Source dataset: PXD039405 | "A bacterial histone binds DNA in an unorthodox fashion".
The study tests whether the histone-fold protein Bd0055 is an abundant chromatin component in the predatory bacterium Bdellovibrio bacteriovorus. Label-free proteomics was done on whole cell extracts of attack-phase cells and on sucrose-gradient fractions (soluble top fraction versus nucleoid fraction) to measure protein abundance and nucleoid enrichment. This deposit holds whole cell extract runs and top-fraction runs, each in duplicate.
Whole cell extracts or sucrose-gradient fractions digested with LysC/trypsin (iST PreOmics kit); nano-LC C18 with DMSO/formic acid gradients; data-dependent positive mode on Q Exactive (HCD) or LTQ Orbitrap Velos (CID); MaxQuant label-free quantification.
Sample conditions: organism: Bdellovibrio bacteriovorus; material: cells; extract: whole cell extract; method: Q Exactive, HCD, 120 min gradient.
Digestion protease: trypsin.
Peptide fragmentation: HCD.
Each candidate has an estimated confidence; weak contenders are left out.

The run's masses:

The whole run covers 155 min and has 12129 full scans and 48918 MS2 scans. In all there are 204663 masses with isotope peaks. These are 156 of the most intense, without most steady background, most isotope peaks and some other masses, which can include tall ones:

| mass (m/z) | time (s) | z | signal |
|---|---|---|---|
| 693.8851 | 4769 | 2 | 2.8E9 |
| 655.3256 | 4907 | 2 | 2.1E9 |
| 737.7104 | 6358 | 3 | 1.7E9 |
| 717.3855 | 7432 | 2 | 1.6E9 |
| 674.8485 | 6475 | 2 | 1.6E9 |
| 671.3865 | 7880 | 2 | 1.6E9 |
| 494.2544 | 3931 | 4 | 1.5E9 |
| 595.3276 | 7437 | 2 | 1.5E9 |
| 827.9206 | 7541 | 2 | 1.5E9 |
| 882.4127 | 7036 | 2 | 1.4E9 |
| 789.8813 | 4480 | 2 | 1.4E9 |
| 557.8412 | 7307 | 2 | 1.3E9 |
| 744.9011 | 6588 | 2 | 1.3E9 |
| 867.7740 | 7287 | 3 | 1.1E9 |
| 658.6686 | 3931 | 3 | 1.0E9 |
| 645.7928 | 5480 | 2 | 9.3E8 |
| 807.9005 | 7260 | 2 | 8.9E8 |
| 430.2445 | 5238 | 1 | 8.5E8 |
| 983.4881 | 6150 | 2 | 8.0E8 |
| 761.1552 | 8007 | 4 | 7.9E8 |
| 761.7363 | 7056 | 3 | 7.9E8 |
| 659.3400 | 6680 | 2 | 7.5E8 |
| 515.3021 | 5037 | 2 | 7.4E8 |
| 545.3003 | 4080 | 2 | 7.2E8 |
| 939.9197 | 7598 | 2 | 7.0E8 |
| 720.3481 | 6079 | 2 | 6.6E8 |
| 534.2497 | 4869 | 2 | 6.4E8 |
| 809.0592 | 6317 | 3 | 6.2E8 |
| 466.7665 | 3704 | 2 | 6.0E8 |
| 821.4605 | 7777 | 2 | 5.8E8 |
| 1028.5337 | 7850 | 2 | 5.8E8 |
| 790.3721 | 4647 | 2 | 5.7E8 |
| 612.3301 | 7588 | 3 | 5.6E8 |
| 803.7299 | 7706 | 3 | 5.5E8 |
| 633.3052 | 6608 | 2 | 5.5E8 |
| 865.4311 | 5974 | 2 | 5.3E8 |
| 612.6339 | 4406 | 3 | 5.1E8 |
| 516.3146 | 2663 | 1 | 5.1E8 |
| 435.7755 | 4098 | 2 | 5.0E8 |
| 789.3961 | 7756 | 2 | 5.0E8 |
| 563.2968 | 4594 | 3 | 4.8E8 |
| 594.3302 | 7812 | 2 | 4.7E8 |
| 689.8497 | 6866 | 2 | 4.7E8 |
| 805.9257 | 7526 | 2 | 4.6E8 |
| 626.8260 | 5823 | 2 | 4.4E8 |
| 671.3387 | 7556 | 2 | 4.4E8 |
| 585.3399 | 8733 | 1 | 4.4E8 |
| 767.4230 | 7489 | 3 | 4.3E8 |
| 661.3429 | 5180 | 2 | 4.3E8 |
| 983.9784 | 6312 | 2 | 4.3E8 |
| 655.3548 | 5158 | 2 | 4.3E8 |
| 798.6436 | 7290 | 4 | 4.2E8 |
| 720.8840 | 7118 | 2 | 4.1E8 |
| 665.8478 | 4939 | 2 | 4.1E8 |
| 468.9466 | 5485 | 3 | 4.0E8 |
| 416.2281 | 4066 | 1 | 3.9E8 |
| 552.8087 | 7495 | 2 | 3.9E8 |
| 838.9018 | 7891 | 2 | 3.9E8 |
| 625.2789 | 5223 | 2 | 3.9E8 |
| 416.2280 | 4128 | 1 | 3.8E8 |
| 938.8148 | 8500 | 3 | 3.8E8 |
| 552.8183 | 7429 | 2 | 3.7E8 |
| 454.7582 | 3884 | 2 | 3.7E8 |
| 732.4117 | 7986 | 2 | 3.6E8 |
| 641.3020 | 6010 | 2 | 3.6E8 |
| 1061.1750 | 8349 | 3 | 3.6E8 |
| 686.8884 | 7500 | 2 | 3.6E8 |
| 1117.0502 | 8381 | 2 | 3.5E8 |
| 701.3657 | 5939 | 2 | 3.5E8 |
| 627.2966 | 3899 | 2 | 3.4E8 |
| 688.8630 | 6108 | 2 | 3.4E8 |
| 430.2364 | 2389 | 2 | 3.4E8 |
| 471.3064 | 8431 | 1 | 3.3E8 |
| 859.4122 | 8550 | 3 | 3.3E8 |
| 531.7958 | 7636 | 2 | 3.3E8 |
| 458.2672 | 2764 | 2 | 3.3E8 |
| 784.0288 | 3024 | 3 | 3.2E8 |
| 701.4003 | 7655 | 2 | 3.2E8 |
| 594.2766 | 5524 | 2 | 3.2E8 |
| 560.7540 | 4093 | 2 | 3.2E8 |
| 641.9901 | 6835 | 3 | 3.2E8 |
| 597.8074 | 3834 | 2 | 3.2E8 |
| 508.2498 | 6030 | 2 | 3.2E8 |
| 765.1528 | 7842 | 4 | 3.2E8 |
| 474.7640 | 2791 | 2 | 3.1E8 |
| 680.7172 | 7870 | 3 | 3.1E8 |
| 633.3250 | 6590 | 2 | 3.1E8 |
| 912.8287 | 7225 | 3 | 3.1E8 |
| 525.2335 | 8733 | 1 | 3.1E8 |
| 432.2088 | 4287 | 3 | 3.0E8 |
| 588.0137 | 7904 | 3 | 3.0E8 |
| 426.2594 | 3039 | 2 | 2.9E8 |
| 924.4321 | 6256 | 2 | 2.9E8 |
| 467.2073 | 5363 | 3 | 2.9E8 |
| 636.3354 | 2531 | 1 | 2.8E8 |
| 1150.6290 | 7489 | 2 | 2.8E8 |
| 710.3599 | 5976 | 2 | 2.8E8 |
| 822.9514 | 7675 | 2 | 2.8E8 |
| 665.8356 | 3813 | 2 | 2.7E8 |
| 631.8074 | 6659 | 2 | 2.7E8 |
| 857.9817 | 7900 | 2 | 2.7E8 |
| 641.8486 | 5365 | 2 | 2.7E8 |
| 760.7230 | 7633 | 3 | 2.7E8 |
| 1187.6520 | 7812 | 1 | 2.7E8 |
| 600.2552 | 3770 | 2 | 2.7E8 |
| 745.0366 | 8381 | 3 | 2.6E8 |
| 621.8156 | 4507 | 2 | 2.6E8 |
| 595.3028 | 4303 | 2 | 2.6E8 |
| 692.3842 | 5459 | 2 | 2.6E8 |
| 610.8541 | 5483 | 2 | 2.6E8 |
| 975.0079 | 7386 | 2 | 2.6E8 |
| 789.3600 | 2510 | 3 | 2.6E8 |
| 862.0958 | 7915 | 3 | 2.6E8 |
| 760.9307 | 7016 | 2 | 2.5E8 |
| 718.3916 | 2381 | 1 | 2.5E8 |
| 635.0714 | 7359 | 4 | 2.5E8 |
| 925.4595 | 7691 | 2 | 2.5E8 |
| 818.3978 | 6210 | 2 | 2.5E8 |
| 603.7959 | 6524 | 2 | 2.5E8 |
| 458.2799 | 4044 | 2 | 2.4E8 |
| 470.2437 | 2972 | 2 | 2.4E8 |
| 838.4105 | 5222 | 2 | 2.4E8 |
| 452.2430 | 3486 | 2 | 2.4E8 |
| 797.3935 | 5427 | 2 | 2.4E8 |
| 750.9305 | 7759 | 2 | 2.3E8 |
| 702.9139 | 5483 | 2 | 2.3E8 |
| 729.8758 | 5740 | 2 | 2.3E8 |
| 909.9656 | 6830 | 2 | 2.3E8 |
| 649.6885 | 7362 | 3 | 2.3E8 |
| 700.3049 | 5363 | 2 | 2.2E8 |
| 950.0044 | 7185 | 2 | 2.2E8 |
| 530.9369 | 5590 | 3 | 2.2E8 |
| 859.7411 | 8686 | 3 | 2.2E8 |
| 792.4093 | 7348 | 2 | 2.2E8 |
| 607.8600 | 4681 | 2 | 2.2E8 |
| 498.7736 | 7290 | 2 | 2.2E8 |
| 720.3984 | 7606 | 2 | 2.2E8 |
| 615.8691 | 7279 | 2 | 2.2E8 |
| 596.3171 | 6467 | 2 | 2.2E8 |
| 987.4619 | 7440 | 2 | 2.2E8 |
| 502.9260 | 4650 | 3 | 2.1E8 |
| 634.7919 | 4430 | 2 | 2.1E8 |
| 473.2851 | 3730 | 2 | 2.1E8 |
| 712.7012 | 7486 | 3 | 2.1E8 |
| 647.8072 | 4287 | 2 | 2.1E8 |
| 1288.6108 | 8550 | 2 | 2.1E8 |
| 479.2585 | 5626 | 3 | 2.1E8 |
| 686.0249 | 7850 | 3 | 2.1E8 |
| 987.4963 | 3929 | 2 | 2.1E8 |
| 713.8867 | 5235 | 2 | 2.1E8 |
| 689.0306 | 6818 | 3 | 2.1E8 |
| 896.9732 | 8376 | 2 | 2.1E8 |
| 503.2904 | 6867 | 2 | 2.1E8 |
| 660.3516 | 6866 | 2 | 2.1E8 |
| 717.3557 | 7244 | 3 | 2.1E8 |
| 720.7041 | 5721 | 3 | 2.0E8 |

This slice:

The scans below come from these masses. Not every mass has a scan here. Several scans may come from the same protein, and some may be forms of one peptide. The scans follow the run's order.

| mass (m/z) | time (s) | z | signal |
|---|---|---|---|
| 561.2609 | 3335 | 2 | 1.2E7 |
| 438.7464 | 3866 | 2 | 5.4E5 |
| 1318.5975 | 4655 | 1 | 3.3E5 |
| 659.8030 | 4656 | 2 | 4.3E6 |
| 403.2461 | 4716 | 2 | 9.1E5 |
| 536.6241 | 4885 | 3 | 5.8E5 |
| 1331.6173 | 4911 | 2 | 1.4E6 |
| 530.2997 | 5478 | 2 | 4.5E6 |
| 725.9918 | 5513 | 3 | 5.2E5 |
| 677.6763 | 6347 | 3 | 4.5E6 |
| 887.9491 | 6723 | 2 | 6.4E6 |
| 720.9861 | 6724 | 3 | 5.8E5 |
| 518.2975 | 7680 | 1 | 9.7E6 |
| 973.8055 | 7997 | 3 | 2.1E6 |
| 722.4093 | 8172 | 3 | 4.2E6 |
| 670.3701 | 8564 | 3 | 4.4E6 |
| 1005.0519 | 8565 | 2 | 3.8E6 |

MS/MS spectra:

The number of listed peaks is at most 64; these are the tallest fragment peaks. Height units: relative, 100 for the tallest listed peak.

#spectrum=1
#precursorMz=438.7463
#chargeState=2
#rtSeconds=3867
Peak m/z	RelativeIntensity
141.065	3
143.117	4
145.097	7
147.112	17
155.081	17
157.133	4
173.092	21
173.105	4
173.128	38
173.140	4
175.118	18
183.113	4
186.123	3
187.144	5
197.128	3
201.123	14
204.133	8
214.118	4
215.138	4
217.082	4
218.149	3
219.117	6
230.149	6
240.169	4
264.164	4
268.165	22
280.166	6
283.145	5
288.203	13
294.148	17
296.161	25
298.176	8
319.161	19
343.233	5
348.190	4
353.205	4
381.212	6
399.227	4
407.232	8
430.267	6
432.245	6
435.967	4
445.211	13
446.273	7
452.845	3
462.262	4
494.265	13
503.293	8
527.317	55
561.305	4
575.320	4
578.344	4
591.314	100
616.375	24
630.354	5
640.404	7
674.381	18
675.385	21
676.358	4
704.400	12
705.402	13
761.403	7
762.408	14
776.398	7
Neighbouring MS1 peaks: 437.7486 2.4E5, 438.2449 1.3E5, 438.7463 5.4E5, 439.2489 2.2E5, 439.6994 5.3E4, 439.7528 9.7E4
Likeliest peptide: ATLPSLM[+15.9949]K
Assignment confidence: 99%
Source protein: Thioesterase (Bd0556, Q6MQC0)
Peak annotations: 145.097 a2 | 147.112 y1 | 155.081 b2-H2O | 173.092 b2 | 230.149 y2-CH4SO | 264.164 y5-CH4SO++ | 268.165 b3-H2O | 280.166 int LPS-H2O | 294.148 y2 | 296.161 y5++ | 298.176 int LPS | 343.233 y3-CH4SO | 407.232 y3 | 430.267 y4-CH4SO | 445.211 int PSLM[+15.9949] | 494.265 y4 | 527.317 y5-CH4SO | 591.314 y5 | 640.404 y6-CH4SO | 704.400 y6

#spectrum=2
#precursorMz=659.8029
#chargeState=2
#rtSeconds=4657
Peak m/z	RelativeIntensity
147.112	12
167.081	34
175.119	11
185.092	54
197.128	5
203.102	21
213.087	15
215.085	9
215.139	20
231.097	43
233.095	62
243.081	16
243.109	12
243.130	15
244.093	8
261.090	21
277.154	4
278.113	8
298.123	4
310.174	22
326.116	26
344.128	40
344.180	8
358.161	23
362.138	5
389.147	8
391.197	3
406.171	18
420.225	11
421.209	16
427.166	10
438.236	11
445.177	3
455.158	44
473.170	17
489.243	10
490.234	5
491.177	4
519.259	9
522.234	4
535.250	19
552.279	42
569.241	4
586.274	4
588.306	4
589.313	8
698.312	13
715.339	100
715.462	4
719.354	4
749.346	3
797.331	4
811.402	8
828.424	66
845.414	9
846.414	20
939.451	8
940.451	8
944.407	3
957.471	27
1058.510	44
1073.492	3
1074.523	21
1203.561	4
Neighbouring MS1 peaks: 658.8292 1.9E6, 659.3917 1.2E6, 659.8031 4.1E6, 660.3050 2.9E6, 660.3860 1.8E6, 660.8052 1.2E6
Likeliest peptide: EMTEIYNQYK
Assignment confidence: 99%
Source protein: Phospholipase D family protein (Bd1516, Q6MMV7)
Peak annotations: 147.112 y1 | 203.102 int TE-CO | 213.087 int TE-H2O | 231.097 int TE | 233.095 a2 | 243.081 b2-H2O | 243.109 int NQ | 261.090 b2 | 277.154 int IY | 278.113 int YN | 310.174 y2 | 344.128 b3-H2O | 344.180 int TEI | 362.138 b3 | 391.197 int IYN | 406.171 int YNQ | 420.225 y3-H2O | 421.209 y3-NH3 | 438.236 y3 | 473.170 b4-H2O | 491.177 b4 | 519.259 int IYNQ | 535.250 y4-NH3 | 552.279 y4 | 586.274 y9-H2O++ | 698.312 y5-NH3 | 715.339 y5 | 811.402 y6-NH3 | 828.424 y6 | 939.451 y7-H2O | 940.451 y7-NH3 | 957.471 y7 | 1058.510 y8
Likely co-fragmented peptide: IEDLQEVANER/2 at m/z 658.33, with 175.119 y1 | 358.161 b3 | 489.243 y4 | 588.306 y5 | 845.414 y7

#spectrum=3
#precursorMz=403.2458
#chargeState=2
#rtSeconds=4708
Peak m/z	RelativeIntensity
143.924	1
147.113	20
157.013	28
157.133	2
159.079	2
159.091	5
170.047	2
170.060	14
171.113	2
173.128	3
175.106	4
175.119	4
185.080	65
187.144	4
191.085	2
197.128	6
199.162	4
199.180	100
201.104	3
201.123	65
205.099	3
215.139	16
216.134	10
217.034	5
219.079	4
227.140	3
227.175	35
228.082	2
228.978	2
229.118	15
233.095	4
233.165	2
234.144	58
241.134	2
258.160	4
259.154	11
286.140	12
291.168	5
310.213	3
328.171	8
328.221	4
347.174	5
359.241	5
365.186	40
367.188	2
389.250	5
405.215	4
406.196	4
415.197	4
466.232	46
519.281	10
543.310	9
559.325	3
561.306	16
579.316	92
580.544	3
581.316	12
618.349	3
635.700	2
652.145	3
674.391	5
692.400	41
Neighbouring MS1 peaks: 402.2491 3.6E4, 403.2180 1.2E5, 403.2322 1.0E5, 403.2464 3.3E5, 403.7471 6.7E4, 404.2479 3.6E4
Likeliest peptide: LLLTMSK
Assignment confidence: 99%
Source protein: Phospholipase D family protein (Bd1516, Q6MMV7)
Peak annotations: 147.113 y1 | 187.144 int LT-CO | 191.085 int MS-CO | 197.128 int LT-H2O | 199.180 a2 | 205.099 int TM-CO | 215.139 int LT | 216.134 y2-H2O | 219.079 int MS | 227.175 b2 | 233.095 int TM | 234.144 y2 | 310.213 int LLT-H2O | 328.221 int LLT | 347.174 y3-H2O | 365.186 y3 | 466.232 y4 | 561.306 y5-H2O | 579.316 y5 | 674.391 y6-H2O | 692.400 y6

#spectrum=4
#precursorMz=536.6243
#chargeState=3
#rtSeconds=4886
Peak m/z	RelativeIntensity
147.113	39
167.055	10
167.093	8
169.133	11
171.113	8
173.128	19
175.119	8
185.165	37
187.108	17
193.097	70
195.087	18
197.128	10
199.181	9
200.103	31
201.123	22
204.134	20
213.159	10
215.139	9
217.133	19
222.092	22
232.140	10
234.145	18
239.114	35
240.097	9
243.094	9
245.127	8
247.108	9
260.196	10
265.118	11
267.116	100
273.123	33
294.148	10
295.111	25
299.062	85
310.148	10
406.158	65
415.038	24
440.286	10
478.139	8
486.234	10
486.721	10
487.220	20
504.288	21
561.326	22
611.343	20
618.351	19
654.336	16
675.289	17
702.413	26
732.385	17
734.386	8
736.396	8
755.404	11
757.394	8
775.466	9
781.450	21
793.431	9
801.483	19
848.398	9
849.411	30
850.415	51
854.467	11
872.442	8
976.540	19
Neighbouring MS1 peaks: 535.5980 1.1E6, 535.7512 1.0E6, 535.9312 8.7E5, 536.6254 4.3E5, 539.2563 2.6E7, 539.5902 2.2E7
Likeliest peptide: THAIVTMVHSVIDGK
Assignment confidence: 70%
Source protein: Thioesterase (Bd0556, Q6MQC0), if the peptide is right
Peak annotations: 147.113 y1 | 187.108 y2-NH3 | 204.134 y2 | 239.114 b2 | 310.148 b3 | 504.288 b5-H2O | 618.351 y6 | 755.404 y7 | 854.467 y8

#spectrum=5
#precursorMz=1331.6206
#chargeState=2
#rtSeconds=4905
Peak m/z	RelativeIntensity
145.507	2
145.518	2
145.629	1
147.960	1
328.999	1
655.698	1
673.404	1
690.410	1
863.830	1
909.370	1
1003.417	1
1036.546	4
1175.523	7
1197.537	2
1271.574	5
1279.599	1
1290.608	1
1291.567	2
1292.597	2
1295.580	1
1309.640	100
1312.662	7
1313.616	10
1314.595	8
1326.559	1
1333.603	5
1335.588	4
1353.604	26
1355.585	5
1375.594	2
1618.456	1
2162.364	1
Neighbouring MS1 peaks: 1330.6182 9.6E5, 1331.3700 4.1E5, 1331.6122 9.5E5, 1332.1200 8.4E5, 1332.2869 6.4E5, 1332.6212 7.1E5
Likeliest peptide: unknown

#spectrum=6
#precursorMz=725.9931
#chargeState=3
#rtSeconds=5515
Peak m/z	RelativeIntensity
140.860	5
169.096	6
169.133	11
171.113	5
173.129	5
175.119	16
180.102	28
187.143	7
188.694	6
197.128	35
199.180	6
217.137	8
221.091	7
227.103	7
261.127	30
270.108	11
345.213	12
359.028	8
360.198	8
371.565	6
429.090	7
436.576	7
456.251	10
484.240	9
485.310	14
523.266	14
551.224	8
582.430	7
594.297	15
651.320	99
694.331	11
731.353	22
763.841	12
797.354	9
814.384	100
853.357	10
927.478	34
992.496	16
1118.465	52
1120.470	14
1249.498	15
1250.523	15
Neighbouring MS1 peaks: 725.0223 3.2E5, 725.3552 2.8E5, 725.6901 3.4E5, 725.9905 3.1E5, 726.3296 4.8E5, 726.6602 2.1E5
Likeliest peptide: SFIHDM[+15.9949]ENGAMIYGAAYNR
Assignment confidence: 85%
Source protein: Phospholipase D family protein (Bd1516, Q6MMV7)
Peak annotations: 175.119 y1 | 221.091 int YG | 523.266 y4 | 551.224 b10-NH3++ | 594.297 y5 | 651.320 y6 | 797.354 y7-NH3 | 814.384 y7 | 927.478 y8 | 1118.465 b10 | 1249.498 b11

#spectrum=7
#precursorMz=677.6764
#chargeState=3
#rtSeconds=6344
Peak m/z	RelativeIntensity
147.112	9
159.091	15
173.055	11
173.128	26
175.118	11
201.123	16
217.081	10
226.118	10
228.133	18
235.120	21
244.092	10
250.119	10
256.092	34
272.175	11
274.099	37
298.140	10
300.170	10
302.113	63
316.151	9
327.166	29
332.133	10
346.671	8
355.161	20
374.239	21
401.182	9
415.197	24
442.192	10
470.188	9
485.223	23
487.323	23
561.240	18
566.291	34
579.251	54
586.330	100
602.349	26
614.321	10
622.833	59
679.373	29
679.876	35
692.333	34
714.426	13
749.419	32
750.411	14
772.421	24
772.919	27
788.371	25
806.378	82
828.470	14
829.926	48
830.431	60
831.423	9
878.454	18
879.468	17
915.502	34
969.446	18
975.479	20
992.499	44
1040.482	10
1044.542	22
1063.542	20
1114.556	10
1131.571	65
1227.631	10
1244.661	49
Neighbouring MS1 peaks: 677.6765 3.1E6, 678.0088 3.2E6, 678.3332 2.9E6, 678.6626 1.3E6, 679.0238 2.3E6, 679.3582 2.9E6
Likeliest peptide: GDTVDWILSESNKPTVNR
Assignment confidence: 99%
Source protein: Phospholipase D family protein (Bd1516, Q6MMV7)
Peak annotations: 159.091 imm. W | 173.055 b2 | 173.128 int TV-CO | 175.118 y1 | 201.123 int TV | 217.081 int DT | 256.092 b3-H2O | 272.175 int WI-CO | 274.099 b3 | 298.140 int DTV-H2O | 300.170 int WI | 302.113 int DW | 316.151 int DTV | 355.161 b4-H2O | 401.182 int VDW | 415.197 int DWI | 470.188 b5-H2O | 566.291 y10++ | 586.330 y5 | 614.321 y11-NH3++ | 622.833 y11++ | 679.373 y12++ | 679.876 y12++ isotope | 714.426 y6 | 772.421 y13++ | 772.919 y13++ isotope | 828.470 y7 | 829.926 y14++ | 830.431 y14++ isotope | 879.468 y15++ | 915.502 y8 | 1044.542 y9 | 1114.556 y10-NH3 | 1131.571 y10 | 1227.631 y11-NH3 | 1244.661 y11

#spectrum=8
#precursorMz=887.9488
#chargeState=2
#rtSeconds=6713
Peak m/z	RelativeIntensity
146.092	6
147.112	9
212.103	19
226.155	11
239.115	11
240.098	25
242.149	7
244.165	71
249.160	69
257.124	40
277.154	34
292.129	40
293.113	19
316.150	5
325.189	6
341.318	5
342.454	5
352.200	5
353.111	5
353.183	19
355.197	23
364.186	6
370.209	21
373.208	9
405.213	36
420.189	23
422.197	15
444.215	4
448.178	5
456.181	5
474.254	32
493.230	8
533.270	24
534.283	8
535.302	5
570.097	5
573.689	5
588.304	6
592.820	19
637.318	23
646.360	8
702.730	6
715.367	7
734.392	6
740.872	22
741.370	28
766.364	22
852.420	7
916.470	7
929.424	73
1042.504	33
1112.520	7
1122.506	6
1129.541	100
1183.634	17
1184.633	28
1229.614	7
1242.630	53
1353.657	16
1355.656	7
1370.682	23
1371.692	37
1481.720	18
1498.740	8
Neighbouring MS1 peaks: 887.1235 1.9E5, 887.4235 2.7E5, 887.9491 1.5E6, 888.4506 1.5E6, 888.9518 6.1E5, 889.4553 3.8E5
Likeliest peptide: LYQQLSIYEYTEPK
Assignment confidence: 99%
Source protein: Phospholipase D family protein (Bd1516, Q6MMV7)
Peak annotations: 147.112 y1 | 226.155 y2-H2O | 242.149 int QL | 244.165 y2 | 249.160 a2 | 257.124 int QQ | 277.154 b2 | 292.129 int YQ | 293.113 int YE | 355.197 y3-H2O | 364.186 int SIY | 370.209 int QQL | 373.208 y3 | 405.213 b3 | 420.189 int YQQ | 474.254 y4 | 493.230 int SIYE | 533.270 b4 | 637.318 y5 | 646.360 b5 | 740.872 y12-H2O++ | 741.370 y12-H2O++ isotope | 766.364 y6 | 929.424 y7 | 1042.504 y8 | 1112.520 y9-NH3 | 1129.541 y9 | 1242.630 y10 | 1353.657 y11-NH3 | 1370.682 y11 | 1371.692 y11 isotope | 1481.720 y12-NH3 | 1498.740 y12

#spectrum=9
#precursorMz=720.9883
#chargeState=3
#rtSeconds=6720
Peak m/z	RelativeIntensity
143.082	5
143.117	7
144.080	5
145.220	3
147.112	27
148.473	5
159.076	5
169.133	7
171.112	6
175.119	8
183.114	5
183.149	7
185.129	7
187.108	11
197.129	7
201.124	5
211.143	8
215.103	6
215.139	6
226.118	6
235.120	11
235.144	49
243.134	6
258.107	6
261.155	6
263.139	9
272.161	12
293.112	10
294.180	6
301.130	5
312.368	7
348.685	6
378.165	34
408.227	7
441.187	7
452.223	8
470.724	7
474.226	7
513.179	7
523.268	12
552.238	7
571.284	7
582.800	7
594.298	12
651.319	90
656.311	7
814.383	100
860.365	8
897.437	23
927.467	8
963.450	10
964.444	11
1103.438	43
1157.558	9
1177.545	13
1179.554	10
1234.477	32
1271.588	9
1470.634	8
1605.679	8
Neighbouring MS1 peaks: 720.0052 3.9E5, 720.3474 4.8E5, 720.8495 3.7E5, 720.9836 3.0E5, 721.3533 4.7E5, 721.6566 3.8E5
Against scan 6, this peptide measures about 15.01 Da lighter. Shared peaks include scan 6's y1, y4, y5, y6, y7 and y8. Moved by the same mass: that scan's b10 to 1103.438, b11 to 1234.477.
Likeliest peptide: SFIHDMEN[+0.9840]GAMIYGAAYNR
Assignment confidence: 90%
Source protein: Phospholipase D family protein (Bd1516, Q6MMV7)
Peak annotations: 143.082 int AA | 175.119 y1 | 243.134 b4++ | 452.223 y3 | 513.179 int HDME | 523.268 y4 | 594.298 y5 | 651.319 y6 | 814.383 y7 | 860.365 b7 | 927.467 y8 | 1103.438 b10 | 1234.477 b11

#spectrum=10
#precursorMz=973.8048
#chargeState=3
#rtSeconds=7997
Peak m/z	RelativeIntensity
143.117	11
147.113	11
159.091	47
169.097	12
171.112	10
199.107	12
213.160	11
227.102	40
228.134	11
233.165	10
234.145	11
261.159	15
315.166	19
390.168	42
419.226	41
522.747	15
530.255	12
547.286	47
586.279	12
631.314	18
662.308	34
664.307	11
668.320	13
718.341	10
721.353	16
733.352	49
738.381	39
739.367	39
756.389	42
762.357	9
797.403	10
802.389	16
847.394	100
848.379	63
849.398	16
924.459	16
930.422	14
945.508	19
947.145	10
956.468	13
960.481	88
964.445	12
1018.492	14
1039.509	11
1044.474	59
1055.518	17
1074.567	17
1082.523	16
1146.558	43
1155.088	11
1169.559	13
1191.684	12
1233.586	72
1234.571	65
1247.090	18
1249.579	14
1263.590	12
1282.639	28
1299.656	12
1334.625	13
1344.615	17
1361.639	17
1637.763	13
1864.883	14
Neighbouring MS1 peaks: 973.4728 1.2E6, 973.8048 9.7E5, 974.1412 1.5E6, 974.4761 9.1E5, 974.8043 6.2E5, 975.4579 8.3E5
Likeliest peptide: no confident match

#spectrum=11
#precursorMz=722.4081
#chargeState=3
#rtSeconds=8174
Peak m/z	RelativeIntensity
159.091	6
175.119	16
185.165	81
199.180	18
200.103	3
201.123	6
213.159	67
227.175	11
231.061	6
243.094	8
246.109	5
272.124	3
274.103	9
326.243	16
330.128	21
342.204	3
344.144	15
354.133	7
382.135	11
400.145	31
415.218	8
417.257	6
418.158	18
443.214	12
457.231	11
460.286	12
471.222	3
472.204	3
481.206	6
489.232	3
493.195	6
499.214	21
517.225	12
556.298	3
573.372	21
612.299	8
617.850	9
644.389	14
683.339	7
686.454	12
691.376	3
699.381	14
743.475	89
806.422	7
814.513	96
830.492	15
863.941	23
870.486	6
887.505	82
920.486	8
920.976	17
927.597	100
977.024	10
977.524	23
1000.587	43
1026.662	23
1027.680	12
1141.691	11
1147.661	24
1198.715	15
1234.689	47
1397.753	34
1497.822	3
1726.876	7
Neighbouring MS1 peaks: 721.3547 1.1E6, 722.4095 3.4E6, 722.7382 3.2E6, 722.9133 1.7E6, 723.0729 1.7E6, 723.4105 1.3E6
Likeliest peptide: IVLIDDVYSFLGSVNLNKR
Assignment confidence: 90%
Source protein: Phospholipase D family protein (Bd1516, Q6MMV7)
Peak annotations: 175.119 y1 | 185.165 a2 | 199.180 int LI-CO | 213.159 b2 | 227.175 int LI | 231.061 int DD | 326.243 b3 | 330.128 int DDV | 342.204 int LID | 344.144 int IDD | 417.257 y3 | 443.214 int IDDV | 457.231 int LIDD | 493.195 int DDVY | 617.850 y11++ | 644.389 y5 | 699.381 y12++ | 806.422 y14++ | 830.492 y7 | 863.941 y15++ | 870.486 y8-NH3 | 887.505 y8 | 920.486 y16++ | 977.024 y17++ | 977.524 y17++ isotope | 1000.587 y9 | 1147.661 y10 | 1234.689 y11 | 1397.753 y12 | 1726.876 y15

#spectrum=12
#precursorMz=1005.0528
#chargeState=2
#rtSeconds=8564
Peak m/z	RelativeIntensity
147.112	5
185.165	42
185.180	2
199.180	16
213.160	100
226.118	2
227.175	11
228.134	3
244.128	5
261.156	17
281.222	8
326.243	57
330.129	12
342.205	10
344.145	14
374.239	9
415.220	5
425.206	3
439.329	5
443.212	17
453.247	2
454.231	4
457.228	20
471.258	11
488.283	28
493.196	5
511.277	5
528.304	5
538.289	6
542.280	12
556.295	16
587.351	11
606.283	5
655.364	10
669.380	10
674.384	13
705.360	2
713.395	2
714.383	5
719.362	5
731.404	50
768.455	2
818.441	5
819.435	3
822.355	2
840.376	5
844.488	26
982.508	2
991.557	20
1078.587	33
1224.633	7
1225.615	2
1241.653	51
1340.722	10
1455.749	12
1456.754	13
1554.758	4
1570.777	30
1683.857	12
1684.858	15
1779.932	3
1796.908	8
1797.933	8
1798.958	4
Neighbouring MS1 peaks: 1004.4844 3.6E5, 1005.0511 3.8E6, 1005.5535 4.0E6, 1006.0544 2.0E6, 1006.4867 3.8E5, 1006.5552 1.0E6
Against scan 11, the neutral mass is about 156.11 Da lighter. Recurring here: scan 11's b2 and b3. Moved by the same mass: scan 11's y5 to 488.283 (y4 here), y7 to 674.384 (y6 here), y8 to 731.404 (y7 here), y9 to 844.488 (y8 here), y10 to 991.557 (y9 here).
Likeliest peptide: IVLIDDVYSFLGSVNLNK
Assignment confidence: 99%
Source protein: Phospholipase D family protein (Bd1516, Q6MMV7)
Peak annotations: 147.112 y1 | 185.165 a2 | 199.180 int LI-CO | 213.160 b2 | 227.175 int LI | 228.134 int NL | 244.128 y2-NH3 | 261.156 y2 | 326.243 b3 | 330.129 int DDV | 342.205 int LID | 344.145 int IDD | 374.239 y3 | 439.329 b4 | 443.212 int IDDV | 457.228 int LIDD | 471.258 y4-NH3 | 488.283 y4 | 493.196 int DDVY | 587.351 y5 | 669.380 b6 | 674.384 y6 | 713.395 y7-H2O | 714.383 y7-NH3 | 731.404 y7 | 768.455 b7 | 844.488 y8 | 991.557 y9 | 1078.587 y10 | 1224.633 y11-NH3 | 1241.653 y11 | 1340.722 y12 | 1455.749 y13 | 1456.754 y13 isotope | 1570.777 y14 | 1683.857 y15 | 1684.858 y15 isotope

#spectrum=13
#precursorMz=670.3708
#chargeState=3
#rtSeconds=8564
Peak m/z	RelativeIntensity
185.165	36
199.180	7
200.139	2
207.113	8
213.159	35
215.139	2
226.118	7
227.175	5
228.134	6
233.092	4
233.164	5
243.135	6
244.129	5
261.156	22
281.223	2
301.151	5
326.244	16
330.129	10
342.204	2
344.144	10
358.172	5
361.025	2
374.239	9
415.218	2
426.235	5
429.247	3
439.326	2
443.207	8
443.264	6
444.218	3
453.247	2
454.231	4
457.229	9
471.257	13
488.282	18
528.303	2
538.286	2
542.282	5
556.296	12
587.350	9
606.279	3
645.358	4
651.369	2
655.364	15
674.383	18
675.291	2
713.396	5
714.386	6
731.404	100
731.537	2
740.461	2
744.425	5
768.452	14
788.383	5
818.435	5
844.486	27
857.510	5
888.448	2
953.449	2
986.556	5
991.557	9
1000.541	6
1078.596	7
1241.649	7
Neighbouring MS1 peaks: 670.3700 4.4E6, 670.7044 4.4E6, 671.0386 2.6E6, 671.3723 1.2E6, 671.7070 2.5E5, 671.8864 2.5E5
Same neutral mass as scan 12, in a different charge state and at about the same time. Recurring here: scan 12's y4, y5, y6, y7, y8, y9, y10 and y11.
Likeliest peptide: IVLIDDVYSFLGSVNLNK
Assignment confidence: 99%
Source protein: Phospholipase D family protein (Bd1516, Q6MMV7)
Peak annotations: 185.165 a2 | 199.180 int LI-CO | 200.139 int NL-CO | 213.159 b2 | 227.175 int LI | 228.134 int NL | 244.129 y2-NH3 | 261.156 y2 | 301.151 int SVN | 326.244 b3 | 330.129 int DDV | 342.204 int LID | 344.144 int IDD | 358.172 int GSVN | 374.239 y3 | 439.326 b4 | 457.229 int LIDD | 471.257 y4-NH3 | 488.282 y4 | 587.350 y5 | 651.369 b6-H2O | 674.383 y6 | 713.396 y7-H2O | 731.404 y7 | 768.452 b7 | 844.486 y8 | 991.557 y9 | 1000.541 b9-H2O | 1078.596 y10 | 1241.649 y11

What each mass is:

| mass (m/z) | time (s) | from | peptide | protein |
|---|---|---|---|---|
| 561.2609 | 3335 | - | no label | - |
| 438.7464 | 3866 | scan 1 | ATLPSLM[+15.9949]K | Thioesterase (Q6MQC0) |
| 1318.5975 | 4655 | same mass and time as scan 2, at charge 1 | EMTEIYNQYK | Phospholipase D family protein (Q6MMV7) |
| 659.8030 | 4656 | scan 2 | EMTEIYNQYK | Phospholipase D family protein (Q6MMV7) |
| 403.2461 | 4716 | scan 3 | LLLTMSK | Phospholipase D family protein (Q6MMV7) |
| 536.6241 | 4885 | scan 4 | THAIVTMVHSVIDGK (uncertain) | Thioesterase (Q6MQC0), if the peptide is right |
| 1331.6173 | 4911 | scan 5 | no label | - |
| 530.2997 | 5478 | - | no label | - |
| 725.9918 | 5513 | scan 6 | SFIHDM[+15.9949]ENGAMIYGAAYNR | Phospholipase D family protein (Q6MMV7) |
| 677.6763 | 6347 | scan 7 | GDTVDWILSESNKPTVNR | Phospholipase D family protein (Q6MMV7) |
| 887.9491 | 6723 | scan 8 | LYQQLSIYEYTEPK | Phospholipase D family protein (Q6MMV7) |
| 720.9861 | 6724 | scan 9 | SFIHDMEN[+0.9840]GAMIYGAAYNR | Phospholipase D family protein (Q6MMV7) |
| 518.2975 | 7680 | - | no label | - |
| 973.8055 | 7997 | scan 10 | no label | - |
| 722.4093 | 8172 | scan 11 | IVLIDDVYSFLGSVNLNKR | Phospholipase D family protein (Q6MMV7) |
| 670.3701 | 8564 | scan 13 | IVLIDDVYSFLGSVNLNK | Phospholipase D family protein (Q6MMV7) |
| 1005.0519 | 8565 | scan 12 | IVLIDDVYSFLGSVNLNK | Phospholipase D family protein (Q6MMV7) |

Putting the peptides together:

- Scans 2, 3, 6, 7, 8, 9, 11, 12 and 13: 7 peptides of Phospholipase D family protein (Bd1516, Q6MMV7). These scans cover residues 455-461, 630-661 and 668-715 of its 742 residues.